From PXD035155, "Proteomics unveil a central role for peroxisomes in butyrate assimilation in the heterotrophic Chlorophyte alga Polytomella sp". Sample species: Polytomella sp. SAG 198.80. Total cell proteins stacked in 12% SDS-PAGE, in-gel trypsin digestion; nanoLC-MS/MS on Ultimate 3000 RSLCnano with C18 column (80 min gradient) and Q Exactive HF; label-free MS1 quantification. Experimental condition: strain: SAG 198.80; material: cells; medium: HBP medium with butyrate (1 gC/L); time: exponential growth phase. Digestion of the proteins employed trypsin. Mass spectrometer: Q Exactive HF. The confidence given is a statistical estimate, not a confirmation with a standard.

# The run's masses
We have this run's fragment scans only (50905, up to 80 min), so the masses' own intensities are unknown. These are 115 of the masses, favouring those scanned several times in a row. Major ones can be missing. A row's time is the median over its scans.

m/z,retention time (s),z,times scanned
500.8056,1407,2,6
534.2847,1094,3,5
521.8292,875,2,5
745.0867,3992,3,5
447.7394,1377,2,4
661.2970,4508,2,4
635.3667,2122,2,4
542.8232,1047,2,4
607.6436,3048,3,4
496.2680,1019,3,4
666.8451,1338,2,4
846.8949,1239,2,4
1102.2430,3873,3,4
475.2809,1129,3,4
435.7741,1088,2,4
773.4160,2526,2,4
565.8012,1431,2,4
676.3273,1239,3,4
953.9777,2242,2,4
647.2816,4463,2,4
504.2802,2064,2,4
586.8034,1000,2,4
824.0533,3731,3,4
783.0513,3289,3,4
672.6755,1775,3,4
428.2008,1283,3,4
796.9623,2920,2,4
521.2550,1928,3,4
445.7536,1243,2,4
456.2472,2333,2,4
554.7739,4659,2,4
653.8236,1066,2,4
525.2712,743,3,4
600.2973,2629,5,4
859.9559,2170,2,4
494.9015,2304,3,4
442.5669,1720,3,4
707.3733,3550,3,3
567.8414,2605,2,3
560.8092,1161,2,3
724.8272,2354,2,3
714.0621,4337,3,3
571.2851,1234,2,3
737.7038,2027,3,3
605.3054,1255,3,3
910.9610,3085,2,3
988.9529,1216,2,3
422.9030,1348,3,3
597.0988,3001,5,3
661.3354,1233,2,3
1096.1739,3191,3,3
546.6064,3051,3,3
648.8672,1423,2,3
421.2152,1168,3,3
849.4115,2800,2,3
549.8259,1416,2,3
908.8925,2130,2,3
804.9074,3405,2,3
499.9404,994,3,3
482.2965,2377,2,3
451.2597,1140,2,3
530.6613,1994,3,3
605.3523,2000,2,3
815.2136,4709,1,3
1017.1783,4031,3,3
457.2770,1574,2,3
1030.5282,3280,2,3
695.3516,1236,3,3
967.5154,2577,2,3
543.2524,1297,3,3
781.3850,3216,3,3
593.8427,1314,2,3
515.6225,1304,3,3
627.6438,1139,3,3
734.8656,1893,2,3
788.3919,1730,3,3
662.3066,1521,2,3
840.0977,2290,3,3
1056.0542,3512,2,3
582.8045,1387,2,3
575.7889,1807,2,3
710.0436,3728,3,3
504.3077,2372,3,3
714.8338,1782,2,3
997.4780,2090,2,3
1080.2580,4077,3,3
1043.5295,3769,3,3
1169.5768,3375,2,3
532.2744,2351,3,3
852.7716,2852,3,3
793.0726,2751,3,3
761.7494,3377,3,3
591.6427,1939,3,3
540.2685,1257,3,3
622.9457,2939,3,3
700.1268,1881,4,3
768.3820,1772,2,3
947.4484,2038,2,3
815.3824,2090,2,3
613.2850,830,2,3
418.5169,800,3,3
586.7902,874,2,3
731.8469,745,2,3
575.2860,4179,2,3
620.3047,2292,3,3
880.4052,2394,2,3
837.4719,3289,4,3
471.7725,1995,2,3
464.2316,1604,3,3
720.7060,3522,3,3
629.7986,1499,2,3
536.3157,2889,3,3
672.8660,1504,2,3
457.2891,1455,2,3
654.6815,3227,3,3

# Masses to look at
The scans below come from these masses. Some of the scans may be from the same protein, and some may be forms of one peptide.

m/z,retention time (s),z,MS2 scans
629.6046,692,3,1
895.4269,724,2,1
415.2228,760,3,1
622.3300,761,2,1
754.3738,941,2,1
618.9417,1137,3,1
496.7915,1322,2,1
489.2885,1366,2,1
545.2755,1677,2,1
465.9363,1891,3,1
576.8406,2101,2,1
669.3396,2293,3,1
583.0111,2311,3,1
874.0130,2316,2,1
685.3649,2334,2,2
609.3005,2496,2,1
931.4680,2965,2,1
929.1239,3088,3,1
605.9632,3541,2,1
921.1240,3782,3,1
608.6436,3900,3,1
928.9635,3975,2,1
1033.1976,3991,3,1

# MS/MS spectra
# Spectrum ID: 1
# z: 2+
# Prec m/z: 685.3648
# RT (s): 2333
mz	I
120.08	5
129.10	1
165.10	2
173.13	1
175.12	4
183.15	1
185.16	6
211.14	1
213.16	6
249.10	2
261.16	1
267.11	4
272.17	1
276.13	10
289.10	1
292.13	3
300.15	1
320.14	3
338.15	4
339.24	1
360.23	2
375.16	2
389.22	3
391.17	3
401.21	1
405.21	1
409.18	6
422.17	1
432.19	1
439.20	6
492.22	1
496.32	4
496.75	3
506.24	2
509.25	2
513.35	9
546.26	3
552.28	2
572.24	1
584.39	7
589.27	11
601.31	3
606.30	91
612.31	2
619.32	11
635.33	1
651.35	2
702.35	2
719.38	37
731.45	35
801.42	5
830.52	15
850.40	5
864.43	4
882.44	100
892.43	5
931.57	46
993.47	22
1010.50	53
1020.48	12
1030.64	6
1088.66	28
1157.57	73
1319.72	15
Best candidate: VLFQYIPNYGR [0.99]
Source protein: Clathrin heavy chain (PPAR00522_LOCUS12783, A0A7S0V4E8, Polytomella parva)
Peak labels: 120.08 [imm(F)]; 175.12 [y1]; 183.15 [int IP-CO]; 185.16 [a2]; 211.14 [int IP]; 213.16 [b2]; 261.16 [int LF]; 276.13 [int FQ]; 292.13 [int QY]; 360.23 [b3]; 375.16 [int PNY]; 389.22 [int LFQ]; 405.21 [int QYI]; 432.19 [int PNYG]; 439.20 [int FQY]; 492.22 [y4-NH3]; 509.25 [y4]; 589.27 [y5-NH3]; 606.30 [y5]; 651.35 [b5]; 702.35 [y6-NH3]; 719.38 [y6]; 882.44 [y7]; 993.47 [y8-NH3]; 1010.50 [y8]; 1157.57 [y9]

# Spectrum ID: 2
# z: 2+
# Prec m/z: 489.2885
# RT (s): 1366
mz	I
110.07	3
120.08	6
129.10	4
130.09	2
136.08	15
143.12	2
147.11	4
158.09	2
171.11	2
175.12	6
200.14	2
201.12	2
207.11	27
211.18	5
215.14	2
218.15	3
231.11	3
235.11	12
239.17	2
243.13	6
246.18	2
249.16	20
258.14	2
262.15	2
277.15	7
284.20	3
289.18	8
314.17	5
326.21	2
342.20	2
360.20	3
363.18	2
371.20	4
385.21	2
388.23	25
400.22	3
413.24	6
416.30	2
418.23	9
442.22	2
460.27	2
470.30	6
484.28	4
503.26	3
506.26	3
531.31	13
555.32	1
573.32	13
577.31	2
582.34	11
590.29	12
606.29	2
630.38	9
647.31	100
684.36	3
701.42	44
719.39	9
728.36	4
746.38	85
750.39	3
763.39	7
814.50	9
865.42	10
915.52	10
Best candidate: YLAVIEAAK [0.99]
Source protein: Clathrin heavy chain (PPAR00522_LOCUS12783, A0A7S0V4E8, Polytomella parva)
Peak labels: 129.10 [y1-H2O]; 130.09 [y1-NH3]; 136.08 [imm(Y)]; 147.11 [y1]; 200.14 [y2-H2O]; 201.12 [y2-NH3]; 218.15 [y2]; 249.16 [a2]; 277.15 [b2]; 284.20 [int LAV]; 314.17 [int IEA]; 342.20 [int VIE]; 385.21 [int IEAA]; 400.22 [y4-H2O]; 413.24 [int AVIE]; 418.23 [y4]; 531.31 [y5]; 630.38 [y6]; 701.42 [y7]; 814.50 [y8]

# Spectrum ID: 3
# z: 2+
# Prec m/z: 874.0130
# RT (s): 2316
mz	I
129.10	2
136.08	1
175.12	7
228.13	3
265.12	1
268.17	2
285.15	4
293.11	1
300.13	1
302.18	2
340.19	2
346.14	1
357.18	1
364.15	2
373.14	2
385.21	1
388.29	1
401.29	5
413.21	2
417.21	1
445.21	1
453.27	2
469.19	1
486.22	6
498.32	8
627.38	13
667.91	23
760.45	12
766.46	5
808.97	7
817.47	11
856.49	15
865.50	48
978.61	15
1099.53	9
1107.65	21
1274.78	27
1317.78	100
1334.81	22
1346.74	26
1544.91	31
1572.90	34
Best candidate: LNGQPLELVRPELLR [0.99]
Source protein: Small ribosomal subunit protein uS9c (PPAR00522_LOCUS15566, A0A6U0XC29, Polytomella parva)
Peak labels: 175.12 [y1]; 228.13 [b2]; 285.15 [b3]; 300.13 [int NGQ]; 340.19 [int PLE]; 401.29 [y3]; 413.21 [b4]; 453.27 [int PLEL]; 498.32 [y8++]; 627.38 [y5]; 667.91 [y11++]; 760.45 [y13++]; 766.46 [y6-NH3]; 808.97 [y14-NH3++]; 817.47 [y14++]; 865.50 [prec-NH3++]; 978.61 [y8-NH3]; 1107.65 [y9-NH3]; 1317.78 [y11-NH3]; 1334.81 [y11]; 1346.74 [b12]; 1544.91 [a14]; 1572.90 [b14]

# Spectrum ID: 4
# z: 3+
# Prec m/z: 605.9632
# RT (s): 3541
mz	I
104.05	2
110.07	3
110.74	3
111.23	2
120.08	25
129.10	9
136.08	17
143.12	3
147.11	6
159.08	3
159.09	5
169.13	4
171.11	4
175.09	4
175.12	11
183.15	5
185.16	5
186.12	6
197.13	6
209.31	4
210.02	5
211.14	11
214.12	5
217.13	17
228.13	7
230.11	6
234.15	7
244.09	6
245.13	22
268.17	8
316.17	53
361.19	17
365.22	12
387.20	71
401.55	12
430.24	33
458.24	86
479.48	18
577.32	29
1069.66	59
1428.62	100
Best candidate: unassigned

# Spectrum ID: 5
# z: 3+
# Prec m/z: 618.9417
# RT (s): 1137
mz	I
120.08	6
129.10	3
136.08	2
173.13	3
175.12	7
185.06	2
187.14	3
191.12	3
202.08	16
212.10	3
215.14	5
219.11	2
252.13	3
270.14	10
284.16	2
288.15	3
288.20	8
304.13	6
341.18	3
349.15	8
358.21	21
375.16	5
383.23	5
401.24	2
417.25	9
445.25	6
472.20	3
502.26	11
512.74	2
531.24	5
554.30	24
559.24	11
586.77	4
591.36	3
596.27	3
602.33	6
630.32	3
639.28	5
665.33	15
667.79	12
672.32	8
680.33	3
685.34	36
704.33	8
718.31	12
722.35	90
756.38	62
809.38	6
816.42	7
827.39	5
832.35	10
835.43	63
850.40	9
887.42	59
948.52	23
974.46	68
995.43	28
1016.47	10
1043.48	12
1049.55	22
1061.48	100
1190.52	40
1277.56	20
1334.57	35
Best candidate: SNFATGSESSMAMHEIR [0.99]
Source protein: Tim44-like domain-containing protein (PPAR00522_LOCUS6551, A0A7S0UX04, Polytomella parva)
Peak labels: 120.08 [imm(F)]; 175.12 [y1]; 185.06 [b2-NH3]; 191.12 [int FA-CO]; 202.08 [b2]; 219.11 [int FA]; 288.20 [y2]; 349.15 [b3]; 417.25 [y3]; 531.24 [y9++]; 554.30 [y4]; 586.77 [y10-H2O++]; 639.28 [y11++]; 667.79 [y12++]; 685.34 [y5]; 718.31 [y13++]; 756.38 [y6]; 887.42 [y7]; 974.46 [y8]; 1043.48 [y9-H2O]; 1061.48 [y9]; 1190.52 [y10]; 1277.56 [y11]; 1334.57 [y12]
Probably co-isolated: VSTLIGYGSPNK [z=2] - 288.15 [b3]; 358.21 [y3]; 401.24 [b4]; 502.26 [y5]; 665.33 [y6]; 722.35 [y7]; 835.43 [y8]; 948.52 [y9]

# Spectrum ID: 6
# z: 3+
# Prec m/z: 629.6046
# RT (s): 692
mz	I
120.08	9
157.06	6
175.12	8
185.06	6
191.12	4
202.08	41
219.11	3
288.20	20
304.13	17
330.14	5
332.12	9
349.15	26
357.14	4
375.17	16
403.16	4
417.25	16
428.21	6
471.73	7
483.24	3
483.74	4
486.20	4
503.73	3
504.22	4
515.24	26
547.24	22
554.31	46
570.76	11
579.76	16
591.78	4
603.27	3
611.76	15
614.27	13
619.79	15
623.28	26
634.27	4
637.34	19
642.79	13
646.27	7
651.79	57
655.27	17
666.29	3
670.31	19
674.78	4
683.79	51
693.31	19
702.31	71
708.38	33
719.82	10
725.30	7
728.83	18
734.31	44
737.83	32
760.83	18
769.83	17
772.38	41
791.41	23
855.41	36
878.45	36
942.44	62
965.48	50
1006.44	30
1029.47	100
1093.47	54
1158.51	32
Relative to scan 5, the neutral mass is about 31.99 Da heavier. Recurring here: scan 5's b2, b3, y1, y2, y3 and y4. Shifted by that mass, divided by the ion's charge: that scan's y8 to 1006.44, y9 to 1093.47, y9++ to 547.24, y11++ to 655.27, y12++ to 683.79.
Best candidate: SNFATGSESSM(ox)AM(ox)HEIR [0.99]
Source protein: Tim44-like domain-containing protein (PPAR00522_LOCUS6551, A0A7S0UX04, Polytomella parva)
Peak labels: 120.08 [imm(F)]; 175.12 [y1]; 185.06 [b2-NH3]; 202.08 [b2]; 288.20 [y2]; 332.12 [b3-NH3]; 349.15 [b3]; 403.16 [b4-NH3]; 417.25 [y3]; 471.73 [y8-CH4SO++]; 503.73 [y8++]; 515.24 [y9-CH4SO++]; 547.24 [y9++]; 554.31 [y4]; 579.76 [y10-CH4SO++]; 611.76 [y10++]; 623.28 [y11-CH4SO++]; 637.34 [y5-CH4SO]; 646.27 [y11-H2O++]; 651.79 [y12-CH4SO++]; 655.27 [y11++]; 674.78 [y12-H2O++]; 683.79 [y12++]; 702.31 [y13-CH4SO++]; 708.38 [y6-CH4SO]; 734.31 [y13++]; 737.83 [y14-CH4SO++]; 760.83 [y14-H2O++]; 769.83 [y14++]; 772.38 [y6]; 855.41 [y7-CH4SO]; 942.44 [y8-CH4SO]; 1006.44 [y8]; 1029.47 [y9-CH4SO]; 1093.47 [y9]

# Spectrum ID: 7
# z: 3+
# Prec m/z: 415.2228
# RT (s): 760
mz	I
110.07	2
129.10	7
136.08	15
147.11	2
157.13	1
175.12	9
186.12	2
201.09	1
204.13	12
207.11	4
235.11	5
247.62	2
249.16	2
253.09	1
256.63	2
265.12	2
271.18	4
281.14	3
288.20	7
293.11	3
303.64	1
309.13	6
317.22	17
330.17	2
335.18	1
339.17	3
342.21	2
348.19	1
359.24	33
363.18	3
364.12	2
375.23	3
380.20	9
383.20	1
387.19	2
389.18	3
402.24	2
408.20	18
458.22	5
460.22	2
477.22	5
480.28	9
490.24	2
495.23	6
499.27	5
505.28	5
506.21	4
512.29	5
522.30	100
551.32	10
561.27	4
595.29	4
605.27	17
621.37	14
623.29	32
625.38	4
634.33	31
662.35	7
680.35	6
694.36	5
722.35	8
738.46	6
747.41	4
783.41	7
Best candidate: GGGHVSQVYALR [0.99]
Source protein: Small ribosomal subunit protein uS9c (PPAR00522_LOCUS15566, A0A6U0XC29, Polytomella parva)
Peak labels: 110.07 [imm(H)]; 136.08 [imm(Y)]; 175.12 [y1]; 207.11 [int YA-CO]; 235.11 [int YA]; 271.18 [y2-NH3]; 281.14 [a4]; 288.20 [y2]; 303.64 [b7-NH3++]; 309.13 [b4]; 342.21 [y3-NH3]; 359.24 [y3]; 380.20 [a5]; 408.20 [b5]; 477.22 [b6-H2O]; 495.23 [b6]; 505.28 [y4-NH3]; 522.30 [y4]; 595.29 [a7]; 605.27 [b7-H2O]; 621.37 [y5]; 623.29 [b7]; 694.36 [a8]; 722.35 [b8]
Probably co-isolated: MKETAEAYLGK [z=3] - 147.11 [y1]; 204.13 [y2]; 317.22 [y3]; 389.18 [b3]; 480.28 [y4]; 551.32 [y5]; 561.27 [b5]

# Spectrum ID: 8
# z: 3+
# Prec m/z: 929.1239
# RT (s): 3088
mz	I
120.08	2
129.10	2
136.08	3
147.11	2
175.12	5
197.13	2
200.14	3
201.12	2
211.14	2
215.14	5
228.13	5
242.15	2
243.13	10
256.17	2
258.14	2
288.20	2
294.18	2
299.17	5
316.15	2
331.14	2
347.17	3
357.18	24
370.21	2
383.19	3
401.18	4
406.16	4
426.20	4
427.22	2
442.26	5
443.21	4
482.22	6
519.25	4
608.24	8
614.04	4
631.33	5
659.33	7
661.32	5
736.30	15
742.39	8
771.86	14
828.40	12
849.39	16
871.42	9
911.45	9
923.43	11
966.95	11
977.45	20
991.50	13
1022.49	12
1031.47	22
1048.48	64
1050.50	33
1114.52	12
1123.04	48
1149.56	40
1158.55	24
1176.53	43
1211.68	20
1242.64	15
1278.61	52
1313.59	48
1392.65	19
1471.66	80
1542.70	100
Best candidate: IENLAALEEFIAGTHQAQLQSC(pam)GDR [0.70]; else something else [0.30]
Source protein: Clathrin heavy chain (PPAR00522_LOCUS12783, A0A7S0V4E8, Polytomella parva), if the peptide is right
Peak labels: 120.08 [imm(F)]; 175.12 [y1]; 200.14 [int NL-CO]; 215.14 [a2]; 228.13 [int NL]; 242.15 [int QL]; 243.13 [b2]; 256.17 [int LAA]; 299.17 [int NLA]; 347.17 [y3]; 357.18 [b3]; 370.21 [int QLQ]; 406.16 [int EEF]; 443.21 [int ALEE]; 519.25 [int LEEF]; 608.24 [y5]; 736.30 [y6]; 771.86 [y14++]; 828.40 [y15++]; 849.39 [y7]; 923.43 [prec-NH3+++]; 977.45 [y8]; 1031.47 [y9-NH3]; 1048.48 [y9]; 1114.52 [y20-NH3++]; 1123.04 [y20++]; 1149.56 [y21-H2O++]; 1158.55 [y21++]; 1176.53 [y10]; 1313.59 [y11]; 1471.66 [y13]; 1542.70 [y14]

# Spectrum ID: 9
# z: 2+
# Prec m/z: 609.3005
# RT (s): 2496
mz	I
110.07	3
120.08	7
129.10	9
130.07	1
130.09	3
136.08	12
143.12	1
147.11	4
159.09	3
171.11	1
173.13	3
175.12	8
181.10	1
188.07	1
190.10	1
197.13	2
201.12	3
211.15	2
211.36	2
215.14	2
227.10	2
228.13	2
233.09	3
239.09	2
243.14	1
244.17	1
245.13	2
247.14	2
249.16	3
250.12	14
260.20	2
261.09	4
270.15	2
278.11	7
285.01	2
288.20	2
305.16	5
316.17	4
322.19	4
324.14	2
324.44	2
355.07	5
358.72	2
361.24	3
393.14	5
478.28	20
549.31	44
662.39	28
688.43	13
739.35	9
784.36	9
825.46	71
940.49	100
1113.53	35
Best candidate: NYDYLAGVFR [0.99]
Source protein: Protein-serine/threonine kinase (PPAR00522_LOCUS17130, A0A7S0VAE5, Polytomella parva)
Peak labels: 120.08 [imm(F)]; 136.08 [imm(Y)]; 175.12 [y1]; 228.13 [int AGV]; 247.14 [int VF]; 250.12 [a2]; 261.09 [b2-NH3]; 278.11 [b2]; 305.16 [y2-NH3]; 322.19 [y2]; 393.14 [b3]; 478.28 [y4]; 549.31 [y5]; 662.39 [y6]; 825.46 [y7]; 940.49 [y8]

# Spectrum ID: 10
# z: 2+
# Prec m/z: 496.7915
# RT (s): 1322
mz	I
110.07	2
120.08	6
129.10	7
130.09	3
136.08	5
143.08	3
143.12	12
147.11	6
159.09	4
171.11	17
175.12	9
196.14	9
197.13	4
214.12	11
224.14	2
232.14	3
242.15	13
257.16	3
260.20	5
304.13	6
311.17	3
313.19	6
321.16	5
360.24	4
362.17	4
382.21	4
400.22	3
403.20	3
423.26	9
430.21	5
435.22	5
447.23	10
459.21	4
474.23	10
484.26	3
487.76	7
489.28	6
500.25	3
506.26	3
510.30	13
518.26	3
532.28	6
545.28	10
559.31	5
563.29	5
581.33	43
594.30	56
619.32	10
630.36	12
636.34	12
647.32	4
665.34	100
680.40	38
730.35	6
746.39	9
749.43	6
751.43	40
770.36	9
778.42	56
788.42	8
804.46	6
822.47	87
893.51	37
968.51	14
Best candidate: VAAAVASYLK [0.99]
Source protein: Clathrin heavy chain (PPAR00522_LOCUS12783, A0A7S0V4E8, Polytomella parva)
Peak labels: 129.10 [y1-H2O]; 130.09 [y1-NH3]; 136.08 [imm(Y)]; 143.08 [int AA]; 143.12 [a2]; 147.11 [y1]; 171.11 [b2]; 214.12 [int AAA]; 224.14 [b3-H2O]; 242.15 [b3]; 260.20 [y2]; 313.19 [b4]; 423.26 [y3]; 435.22 [int ASYL]; 510.30 [y4]; 581.33 [y5]; 680.40 [y6]; 751.43 [y7]; 804.46 [y8-H2O]; 822.47 [y8]; 893.51 [y9]

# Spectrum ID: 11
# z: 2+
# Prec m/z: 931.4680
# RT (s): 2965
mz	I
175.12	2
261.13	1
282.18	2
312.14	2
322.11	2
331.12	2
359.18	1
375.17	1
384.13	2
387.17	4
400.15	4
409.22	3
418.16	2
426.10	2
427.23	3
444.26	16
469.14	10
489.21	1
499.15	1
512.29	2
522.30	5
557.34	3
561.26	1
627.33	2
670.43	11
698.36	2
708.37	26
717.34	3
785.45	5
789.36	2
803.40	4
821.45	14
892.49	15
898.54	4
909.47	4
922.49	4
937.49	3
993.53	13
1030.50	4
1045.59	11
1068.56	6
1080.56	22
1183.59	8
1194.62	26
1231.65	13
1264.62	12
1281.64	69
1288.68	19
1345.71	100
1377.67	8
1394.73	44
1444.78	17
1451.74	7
Best candidate: TNDSVGGGEFLDLIPTAR [0.99]
Source protein: 4-alpha-glucanotransferase (PPAR00522_LOCUS18069, A0A7S0YLP0, Polytomella parva)
Peak labels: 175.12 [y1]; 331.12 [b3]; 400.15 [b4-H2O]; 418.16 [b4]; 427.23 [y4-NH3]; 444.26 [y4]; 557.34 [y5]; 670.43 [y6]; 785.45 [y7]; 898.54 [y8]; 1045.59 [y9]; 1231.65 [y11]; 1288.68 [y12]; 1345.71 [y13]; 1444.78 [y14]

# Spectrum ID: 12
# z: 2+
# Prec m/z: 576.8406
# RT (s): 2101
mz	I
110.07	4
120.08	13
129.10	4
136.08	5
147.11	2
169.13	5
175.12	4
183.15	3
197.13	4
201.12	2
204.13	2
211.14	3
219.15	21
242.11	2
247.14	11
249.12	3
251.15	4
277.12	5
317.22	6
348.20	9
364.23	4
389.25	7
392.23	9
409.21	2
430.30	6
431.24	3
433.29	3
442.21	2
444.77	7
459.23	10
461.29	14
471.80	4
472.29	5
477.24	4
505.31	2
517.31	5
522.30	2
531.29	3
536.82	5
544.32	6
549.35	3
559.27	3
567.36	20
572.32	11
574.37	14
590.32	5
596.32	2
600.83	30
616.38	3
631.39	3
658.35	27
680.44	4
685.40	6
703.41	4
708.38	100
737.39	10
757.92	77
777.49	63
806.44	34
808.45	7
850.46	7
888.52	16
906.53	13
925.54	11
Best candidate: VFEPIHLLGK [0.99]
Source protein: Small ribosomal subunit protein uS9c (PPAR00522_LOCUS15566, A0A6U0XC29, Polytomella parva)
Peak labels: 110.07 [imm(H)]; 120.08 [imm(F)]; 129.10 [y1-H2O]; 147.11 [y1]; 204.13 [y2]; 219.15 [a2]; 247.14 [b2]; 317.22 [y3]; 348.20 [int PIH]; 364.23 [int IHL]; 389.25 [y7++]; 430.30 [y4]; 444.77 [y8-H2O++]; 461.29 [int PIHL]; 477.24 [int EPIH]; 567.36 [y5]; 574.37 [int PIHLL]; 631.39 [int PIHLLG]; 680.44 [y6]; 777.49 [y7]

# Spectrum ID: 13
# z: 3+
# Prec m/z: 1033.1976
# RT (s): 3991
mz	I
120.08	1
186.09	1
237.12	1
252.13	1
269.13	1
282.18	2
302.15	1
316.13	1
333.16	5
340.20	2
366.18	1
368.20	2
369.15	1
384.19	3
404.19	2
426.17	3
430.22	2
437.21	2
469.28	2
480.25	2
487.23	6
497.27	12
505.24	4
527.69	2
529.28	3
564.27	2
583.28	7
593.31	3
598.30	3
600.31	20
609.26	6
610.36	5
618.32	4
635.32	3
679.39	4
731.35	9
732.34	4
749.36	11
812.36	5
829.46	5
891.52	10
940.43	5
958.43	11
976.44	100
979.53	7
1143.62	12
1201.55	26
Best candidate: NAFATLMPLALPATNILSGPGAPGGGVGGGSGGAF [0.90]
Source protein: Clathrin heavy chain (PPAR00522_LOCUS12783, A0A7S0V4E8, Polytomella parva)
Peak labels: 120.08 [imm(F)]; 186.09 [b2]; 237.12 [y2]; 269.13 [int PGGG]; 282.18 [int PLA]; 316.13 [b3-NH3]; 333.16 [b3]; 384.19 [int PATN]; 404.19 [b4]; 437.21 [int PGAPGG]; 487.23 [b5-H2O]; 497.27 [int PATNI]; 505.24 [b5]; 600.31 [b6-H2O]; 609.26 [y8]; 618.32 [b6]; 731.35 [b7-H2O]; 732.34 [b7-NH3]; 749.36 [b7]; 958.43 [y13-H2O]; 976.44 [y13]; 1143.62 [b11]; 1201.55 [y16]

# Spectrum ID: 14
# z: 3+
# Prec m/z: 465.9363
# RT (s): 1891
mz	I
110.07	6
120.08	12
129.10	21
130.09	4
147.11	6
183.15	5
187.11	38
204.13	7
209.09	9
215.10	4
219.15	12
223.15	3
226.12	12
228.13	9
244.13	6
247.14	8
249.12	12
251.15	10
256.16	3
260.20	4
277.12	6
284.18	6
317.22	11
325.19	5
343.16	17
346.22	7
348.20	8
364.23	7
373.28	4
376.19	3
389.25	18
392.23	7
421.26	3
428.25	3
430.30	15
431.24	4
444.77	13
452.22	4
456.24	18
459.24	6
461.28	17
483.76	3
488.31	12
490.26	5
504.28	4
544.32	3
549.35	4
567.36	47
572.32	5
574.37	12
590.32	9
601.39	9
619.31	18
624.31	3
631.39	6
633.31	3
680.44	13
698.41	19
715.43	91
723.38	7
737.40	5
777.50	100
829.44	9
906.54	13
Relative to scan 12, this peptide measures about 243.12 Da heavier. Shared peaks include that scan's y1, y2, y3, y4, y5, y6, y7 and y7++. Shifted by that mass: that scan's b2 to 490.26 (b4 here).
Best candidate: DKVFEPIHLLGK [0.99]
Source protein: Small ribosomal subunit protein uS9c (PPAR00522_LOCUS15566, A0A6U0XC29, Polytomella parva)
Peak labels: 110.07 [imm(H)]; 120.08 [imm(F)]; 129.10 [y1-H2O]; 130.09 [y1-NH3]; 147.11 [y1]; 187.11 [y2-NH3]; 204.13 [y2]; 219.15 [int VF-CO]; 223.15 [int IH-CO]; 226.12 [b2-H2O]; 244.13 [b2]; 247.14 [int VF]; 249.12 [int FE-CO]; 251.15 [int IH]; 277.12 [int FE]; 284.18 [y5++]; 317.22 [y3]; 325.19 [b3-H2O]; 348.20 [int PIH]; 364.23 [int IHL]; 376.19 [int VFE]; 389.25 [y7++]; 421.26 [int HLLG]; 430.30 [y4]; 444.77 [y8-H2O++]; 461.28 [int PIHL]; 483.76 [b8++]; 490.26 [b4]; 504.28 [int KVFE]; 567.36 [y5]; 574.37 [int PIHLL]; 619.31 [b5]; 631.39 [int PIHLLG]; 680.44 [y6]; 777.50 [y7]; 829.44 [b7]; 906.54 [y8]

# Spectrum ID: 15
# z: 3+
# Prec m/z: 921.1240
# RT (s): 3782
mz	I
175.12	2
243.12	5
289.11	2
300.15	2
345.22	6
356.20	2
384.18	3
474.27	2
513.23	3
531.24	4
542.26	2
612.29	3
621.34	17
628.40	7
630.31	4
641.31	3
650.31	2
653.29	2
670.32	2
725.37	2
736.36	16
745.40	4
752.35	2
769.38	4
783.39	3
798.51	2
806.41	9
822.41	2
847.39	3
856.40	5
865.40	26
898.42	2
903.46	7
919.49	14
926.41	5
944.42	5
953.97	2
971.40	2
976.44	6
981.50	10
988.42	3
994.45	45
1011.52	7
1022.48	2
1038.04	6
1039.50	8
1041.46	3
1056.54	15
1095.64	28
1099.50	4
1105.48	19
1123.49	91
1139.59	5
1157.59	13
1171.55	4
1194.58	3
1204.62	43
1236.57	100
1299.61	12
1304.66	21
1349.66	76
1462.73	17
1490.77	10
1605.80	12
Best candidate: SNSLEVNEALNQLLIEEEDFEGLR [0.99]
Source protein: Clathrin heavy chain (PPAR00522_LOCUS12783, A0A7S0V4E8, Polytomella parva)
Peak labels: 175.12 [y1]; 289.11 [b3]; 345.22 [y3]; 384.18 [b4-H2O]; 474.27 [y4]; 513.23 [b5-H2O]; 531.24 [b5]; 612.29 [b6-H2O]; 621.34 [y5]; 630.31 [b6]; 736.36 [y6]; 847.39 [y7-H2O]; 865.40 [y7]; 944.42 [b9]; 976.44 [y8-H2O]; 994.45 [y8]; 1039.50 [b10-H2O]; 1105.48 [y9-H2O]; 1123.49 [y9]; 1171.55 [b11]; 1236.57 [y10]; 1299.61 [b12]; 1349.66 [y11]; 1462.73 [y12]
Probably co-isolated: ALDC(cam)EVIGVSIDSVFTHLAFSQTPR [z=3] - 300.15 [b3]; 806.41 [y7]; 1490.77 [y13]; 1605.80 [y14]

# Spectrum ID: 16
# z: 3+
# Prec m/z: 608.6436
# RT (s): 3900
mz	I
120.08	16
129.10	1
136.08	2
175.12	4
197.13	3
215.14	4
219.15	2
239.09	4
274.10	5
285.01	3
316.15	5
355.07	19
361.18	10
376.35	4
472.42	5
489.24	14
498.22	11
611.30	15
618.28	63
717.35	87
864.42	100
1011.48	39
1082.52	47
Best candidate: ELASDLLAFFVEQGER [0.99]
Source protein: Clathrin heavy chain (PPAR00522_LOCUS12783, A0A7S0V4E8, Polytomella parva)
Peak labels: 120.08 [imm(F)]; 175.12 [y1]; 215.14 [a2]; 274.10 [int ASD]; 361.18 [y3]; 489.24 [y4]; 498.22 [b5-H2O]; 611.30 [b6-H2O]; 618.28 [y5]; 717.35 [y6]; 864.42 [y7]; 1011.48 [y8]; 1082.52 [y9]

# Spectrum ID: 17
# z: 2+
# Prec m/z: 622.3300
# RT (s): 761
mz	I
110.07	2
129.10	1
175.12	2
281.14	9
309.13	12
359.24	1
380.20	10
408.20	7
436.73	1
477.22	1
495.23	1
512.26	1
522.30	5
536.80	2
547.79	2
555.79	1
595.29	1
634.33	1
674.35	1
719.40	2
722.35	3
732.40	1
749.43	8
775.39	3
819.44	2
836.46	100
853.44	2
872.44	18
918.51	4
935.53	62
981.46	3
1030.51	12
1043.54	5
Same neutral mass as scan 7, at another charge and at about the same time. Shared peaks include that scan's b4, b5, b6, b8, y1, y3 and y4.
Best candidate: GGGHVSQVYALR [0.99]
Source protein: Small ribosomal subunit protein uS9c (PPAR00522_LOCUS15566, A0A6U0XC29, Polytomella parva)
Peak labels: 110.07 [imm(H)]; 175.12 [y1]; 281.14 [a4]; 309.13 [b4]; 359.24 [y3]; 380.20 [a5]; 408.20 [b5]; 477.22 [b6-H2O]; 495.23 [b6]; 522.30 [y4]; 536.80 [y9++]; 722.35 [b8]; 732.40 [y6-NH3]; 749.43 [y6]; 836.46 [y7]; 918.51 [y8-NH3]; 935.53 [y8]
Probably co-isolated: LTSAPTIEEQR [z=2] - 674.35 [y5]; 775.39 [y6]; 872.44 [y7]; 1030.51 [y9]

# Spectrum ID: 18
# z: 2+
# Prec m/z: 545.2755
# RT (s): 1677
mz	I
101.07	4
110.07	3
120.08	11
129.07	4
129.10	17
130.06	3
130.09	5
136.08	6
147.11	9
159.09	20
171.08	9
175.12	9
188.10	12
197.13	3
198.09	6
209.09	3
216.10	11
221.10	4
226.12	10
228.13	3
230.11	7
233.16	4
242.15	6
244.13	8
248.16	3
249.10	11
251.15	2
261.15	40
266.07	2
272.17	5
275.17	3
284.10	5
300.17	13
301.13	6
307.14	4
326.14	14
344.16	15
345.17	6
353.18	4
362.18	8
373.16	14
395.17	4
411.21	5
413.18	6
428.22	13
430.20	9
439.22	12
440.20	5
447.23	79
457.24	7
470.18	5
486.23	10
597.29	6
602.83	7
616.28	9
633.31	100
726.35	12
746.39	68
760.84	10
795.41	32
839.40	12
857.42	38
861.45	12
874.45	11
Best candidate: NTQLWWNK [0.99]
Source protein: NADH:ubiquinone oxidoreductase-like 20kDa subunit domain-containing protein (PPAR00522_LOCUS14610, A0A7S0V8A9, Polytomella parva)
Peak labels: 101.07 [imm(Q)]; 129.10 [y1-H2O]; 130.09 [y1-NH3]; 147.11 [y1]; 159.09 [imm(W)]; 188.10 [a2]; 198.09 [b2-H2O]; 216.10 [b2]; 230.11 [int TQ]; 242.15 [int QL]; 244.13 [y2-NH3]; 261.15 [y2]; 272.17 [int LW-CO]; 300.17 [int LW]; 301.13 [int WN]; 326.14 [b3-H2O]; 344.16 [b3]; 345.17 [int WW-CO]; 373.16 [int WW]; 428.22 [int QLW]; 430.20 [y3-NH3]; 447.23 [y3]; 457.24 [b4]; 616.28 [y4-NH3]; 633.31 [y4]; 746.39 [y5]; 857.42 [y6-NH3]; 874.45 [y6]

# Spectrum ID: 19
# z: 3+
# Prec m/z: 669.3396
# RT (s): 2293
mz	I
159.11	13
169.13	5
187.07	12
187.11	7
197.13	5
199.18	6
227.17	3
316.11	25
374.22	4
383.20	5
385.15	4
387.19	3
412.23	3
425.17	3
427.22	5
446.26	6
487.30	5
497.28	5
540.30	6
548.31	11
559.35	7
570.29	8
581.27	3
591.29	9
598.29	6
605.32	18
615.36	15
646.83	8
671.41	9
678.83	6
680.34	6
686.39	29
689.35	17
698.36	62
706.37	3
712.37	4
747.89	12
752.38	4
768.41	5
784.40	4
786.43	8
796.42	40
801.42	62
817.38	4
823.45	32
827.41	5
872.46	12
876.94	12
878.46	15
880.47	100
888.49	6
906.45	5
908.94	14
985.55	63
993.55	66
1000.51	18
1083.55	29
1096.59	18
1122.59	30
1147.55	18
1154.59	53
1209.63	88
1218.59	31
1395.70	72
Best candidate: ADEVPVWSELGHAQLAAGR [0.99]
Source protein: Clathrin heavy chain (PPAR00522_LOCUS12783, A0A7S0V4E8, Polytomella parva)
Peak labels: 169.13 [int VP-CO]; 187.07 [b2]; 197.13 [int VP]; 316.11 [b3]; 374.22 [y4]; 383.20 [int PVW]; 387.19 [int SELG]; 412.23 [y8++]; 487.30 [y5]; 497.28 [y10++]; 605.32 [y12++]; 615.36 [y6]; 686.39 [y7]; 689.35 [y13-H2O++]; 698.36 [y13++]; 712.37 [int PVWSEL]; 747.89 [y14++]; 796.42 [y15++]; 823.45 [y8]; 880.47 [y9]; 993.55 [y10]; 1122.59 [y11]; 1209.63 [y12]; 1395.70 [y13]

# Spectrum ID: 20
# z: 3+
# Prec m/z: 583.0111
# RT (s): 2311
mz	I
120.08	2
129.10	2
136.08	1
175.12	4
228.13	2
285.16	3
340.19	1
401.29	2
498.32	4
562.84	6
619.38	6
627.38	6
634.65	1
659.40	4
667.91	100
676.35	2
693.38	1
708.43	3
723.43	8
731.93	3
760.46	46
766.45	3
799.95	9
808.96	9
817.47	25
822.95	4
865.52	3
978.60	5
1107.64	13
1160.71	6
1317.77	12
Same neutral mass as scan 3, at another charge and at about the same time. The peaks in common include scan 3's b3, y1, y3, y5, y8++, y11++, y13++ and y14++.
Best candidate: LNGQPLELVRPELLR [0.99]
Source protein: Small ribosomal subunit protein uS9c (PPAR00522_LOCUS15566, A0A6U0XC29, Polytomella parva)
Peak labels: 175.12 [y1]; 228.13 [b2]; 285.16 [b3]; 340.19 [int PLE]; 401.29 [y3]; 498.32 [y8++]; 562.84 [y9++]; 619.38 [y10++]; 627.38 [y5]; 659.40 [y11-NH3++]; 667.91 [y11++]; 723.43 [y12-NH3++]; 731.93 [y12++]; 760.46 [y13++]; 766.45 [y6-NH3]; 808.96 [y14-NH3++]; 817.47 [y14++]; 865.52 [y7-NH3]; 978.60 [y8-NH3]; 1107.64 [y9-NH3]; 1317.77 [y11-NH3]

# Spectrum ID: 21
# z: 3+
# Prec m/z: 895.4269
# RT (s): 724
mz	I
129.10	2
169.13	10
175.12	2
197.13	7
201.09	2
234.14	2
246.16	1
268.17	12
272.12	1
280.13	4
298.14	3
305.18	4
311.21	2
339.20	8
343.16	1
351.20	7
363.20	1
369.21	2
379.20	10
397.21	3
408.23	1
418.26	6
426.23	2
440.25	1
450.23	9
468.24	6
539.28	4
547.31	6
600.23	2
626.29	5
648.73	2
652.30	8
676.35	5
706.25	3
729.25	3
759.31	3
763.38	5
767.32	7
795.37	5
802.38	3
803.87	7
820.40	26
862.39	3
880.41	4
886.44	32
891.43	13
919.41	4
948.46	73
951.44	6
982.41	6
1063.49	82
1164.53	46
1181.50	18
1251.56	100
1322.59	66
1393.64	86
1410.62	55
Best candidate: unassigned

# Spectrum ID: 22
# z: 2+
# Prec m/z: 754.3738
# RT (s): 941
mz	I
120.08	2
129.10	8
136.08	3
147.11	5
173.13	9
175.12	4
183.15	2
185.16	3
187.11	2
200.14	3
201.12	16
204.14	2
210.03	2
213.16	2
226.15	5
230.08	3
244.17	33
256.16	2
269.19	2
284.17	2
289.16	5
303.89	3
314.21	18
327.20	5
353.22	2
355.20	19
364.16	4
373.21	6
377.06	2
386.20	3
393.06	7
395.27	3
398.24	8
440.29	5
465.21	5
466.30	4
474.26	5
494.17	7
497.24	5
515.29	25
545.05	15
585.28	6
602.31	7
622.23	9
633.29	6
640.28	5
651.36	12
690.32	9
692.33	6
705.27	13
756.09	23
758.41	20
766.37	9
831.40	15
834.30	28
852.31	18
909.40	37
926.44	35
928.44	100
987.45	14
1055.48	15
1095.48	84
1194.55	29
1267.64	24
Best candidate: SLLVADC(triox)RQTEPK [0.90]
Source protein: Small ribosomal subunit protein uS9c (PPAR00522_LOCUS15566, A0A6U0XC29, Polytomella parva)
Peak labels: 129.10 [y1-H2O]; 147.11 [y1]; 173.13 [a2]; 201.12 [b2]; 226.15 [y2-H2O]; 244.17 [y2]; 314.21 [b3]; 355.20 [y3-H2O]; 373.21 [y3]; 395.27 [b4-H2O]; 466.30 [b5-H2O]; 474.26 [y4]; 494.17 [int ADC(triox)R]; 602.31 [y5]; 758.41 [y6]; 909.40 [y7]; 1095.48 [y9]; 1194.55 [y10]

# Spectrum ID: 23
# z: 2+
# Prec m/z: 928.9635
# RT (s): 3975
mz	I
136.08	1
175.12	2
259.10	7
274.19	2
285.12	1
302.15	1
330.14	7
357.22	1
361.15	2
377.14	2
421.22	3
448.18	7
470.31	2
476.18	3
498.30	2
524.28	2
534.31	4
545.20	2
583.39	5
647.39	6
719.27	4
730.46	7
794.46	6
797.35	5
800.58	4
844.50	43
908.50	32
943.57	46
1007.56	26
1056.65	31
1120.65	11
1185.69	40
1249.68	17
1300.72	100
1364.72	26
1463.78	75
Best candidate: SGNAYDELVNFLLM(ox)VR [0.99]
Source protein: Clathrin heavy chain (PPAR00522_LOCUS12783, A0A7S0V4E8, Polytomella parva)
Peak labels: 136.08 [imm(Y)]; 175.12 [y1]; 259.10 [b3]; 274.19 [y2]; 302.15 [a4]; 330.14 [b4]; 357.22 [y3-CH4SO]; 421.22 [y3]; 470.31 [y4-CH4SO]; 476.18 [b5-NH3]; 534.31 [y4]; 583.39 [y5-CH4SO]; 647.39 [y5]; 719.27 [b7-H2O]; 730.46 [y6-CH4SO]; 794.46 [y6]; 844.50 [y7-CH4SO]; 908.50 [y7]; 943.57 [y8-CH4SO]; 1007.56 [y8]; 1056.65 [y9-CH4SO]; 1120.65 [y9]; 1185.69 [y10-CH4SO]; 1249.68 [y10]; 1300.72 [y11-CH4SO]; 1364.72 [y11]; 1463.78 [y12-CH4SO]

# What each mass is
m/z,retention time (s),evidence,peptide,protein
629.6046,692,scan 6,SNFATGSESSM(ox)AM(ox)HEIR,Tim44-like domain-containing protein (A0A7S0UX04)
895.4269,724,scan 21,unassigned,-
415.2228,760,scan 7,GGGHVSQVYALR,Small ribosomal subunit protein uS9c (A0A6U0XC29)
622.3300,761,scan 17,GGGHVSQVYALR,Small ribosomal subunit protein uS9c (A0A6U0XC29)
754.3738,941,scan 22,SLLVADC(triox)RQTEPK,Small ribosomal subunit protein uS9c (A0A6U0XC29)
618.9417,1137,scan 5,SNFATGSESSMAMHEIR,Tim44-like domain-containing protein (A0A7S0UX04)
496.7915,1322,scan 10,VAAAVASYLK,Clathrin heavy chain (A0A7S0V4E8)
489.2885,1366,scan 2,YLAVIEAAK,Clathrin heavy chain (A0A7S0V4E8)
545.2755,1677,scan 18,NTQLWWNK,NADH:ubiquinone oxidoreductase-like 20kDa subunit domain-containing protein (A0A7S0V8A9)
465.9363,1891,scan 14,DKVFEPIHLLGK,Small ribosomal subunit protein uS9c (A0A6U0XC29)
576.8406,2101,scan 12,VFEPIHLLGK,Small ribosomal subunit protein uS9c (A0A6U0XC29)
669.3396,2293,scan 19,ADEVPVWSELGHAQLAAGR,Clathrin heavy chain (A0A7S0V4E8)
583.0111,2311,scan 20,LNGQPLELVRPELLR,Small ribosomal subunit protein uS9c (A0A6U0XC29)
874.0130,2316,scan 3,LNGQPLELVRPELLR,Small ribosomal subunit protein uS9c (A0A6U0XC29)
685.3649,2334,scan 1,VLFQYIPNYGR,Clathrin heavy chain (A0A7S0V4E8)
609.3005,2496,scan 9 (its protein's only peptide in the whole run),NYDYLAGVFR,Protein-serine/threonine kinase (A0A7S0VAE5) (rests on one peptide)
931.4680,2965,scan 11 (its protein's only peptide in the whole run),TNDSVGGGEFLDLIPTAR,4-alpha-glucanotransferase (A0A7S0YLP0) (rests on one peptide)
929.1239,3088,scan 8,IENLAALEEFIAGTHQAQLQSC(pam)GDR (uncertain),"Clathrin heavy chain (A0A7S0V4E8), if the peptide is right"
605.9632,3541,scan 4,unassigned,-
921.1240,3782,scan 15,SNSLEVNEALNQLLIEEEDFEGLR,Clathrin heavy chain (A0A7S0V4E8)
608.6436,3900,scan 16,ELASDLLAFFVEQGER,Clathrin heavy chain (A0A7S0V4E8)
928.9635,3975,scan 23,SGNAYDELVNFLLM(ox)VR,Clathrin heavy chain (A0A7S0V4E8)
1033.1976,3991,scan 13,NAFATLMPLALPATNILSGPGAPGGGVGGGSGGAF,Clathrin heavy chain (A0A7S0V4E8)

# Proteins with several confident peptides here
- Scans 1, 2, 10, 13, 15, 16, 19 and 23: 8 peptides of Clathrin heavy chain (PPAR00522_LOCUS12783, A0A7S0V4E8, Polytomella parva). These scans cover residues 1108-1136, 1143-1167, 1222-1232, 1464-1487, 1554-1569 and 1645-1679 of its 1679 residues. Scan 8 may belong here too.
- Scans 3, 7, 12, 14, 17, 20 and 22: 5 peptides of Small ribosomal subunit protein uS9c (PPAR00522_LOCUS15566, A0A6U0XC29, Polytomella parva). These scans cover residues 35-61, 75-86 and 119-131 of its 147 residues.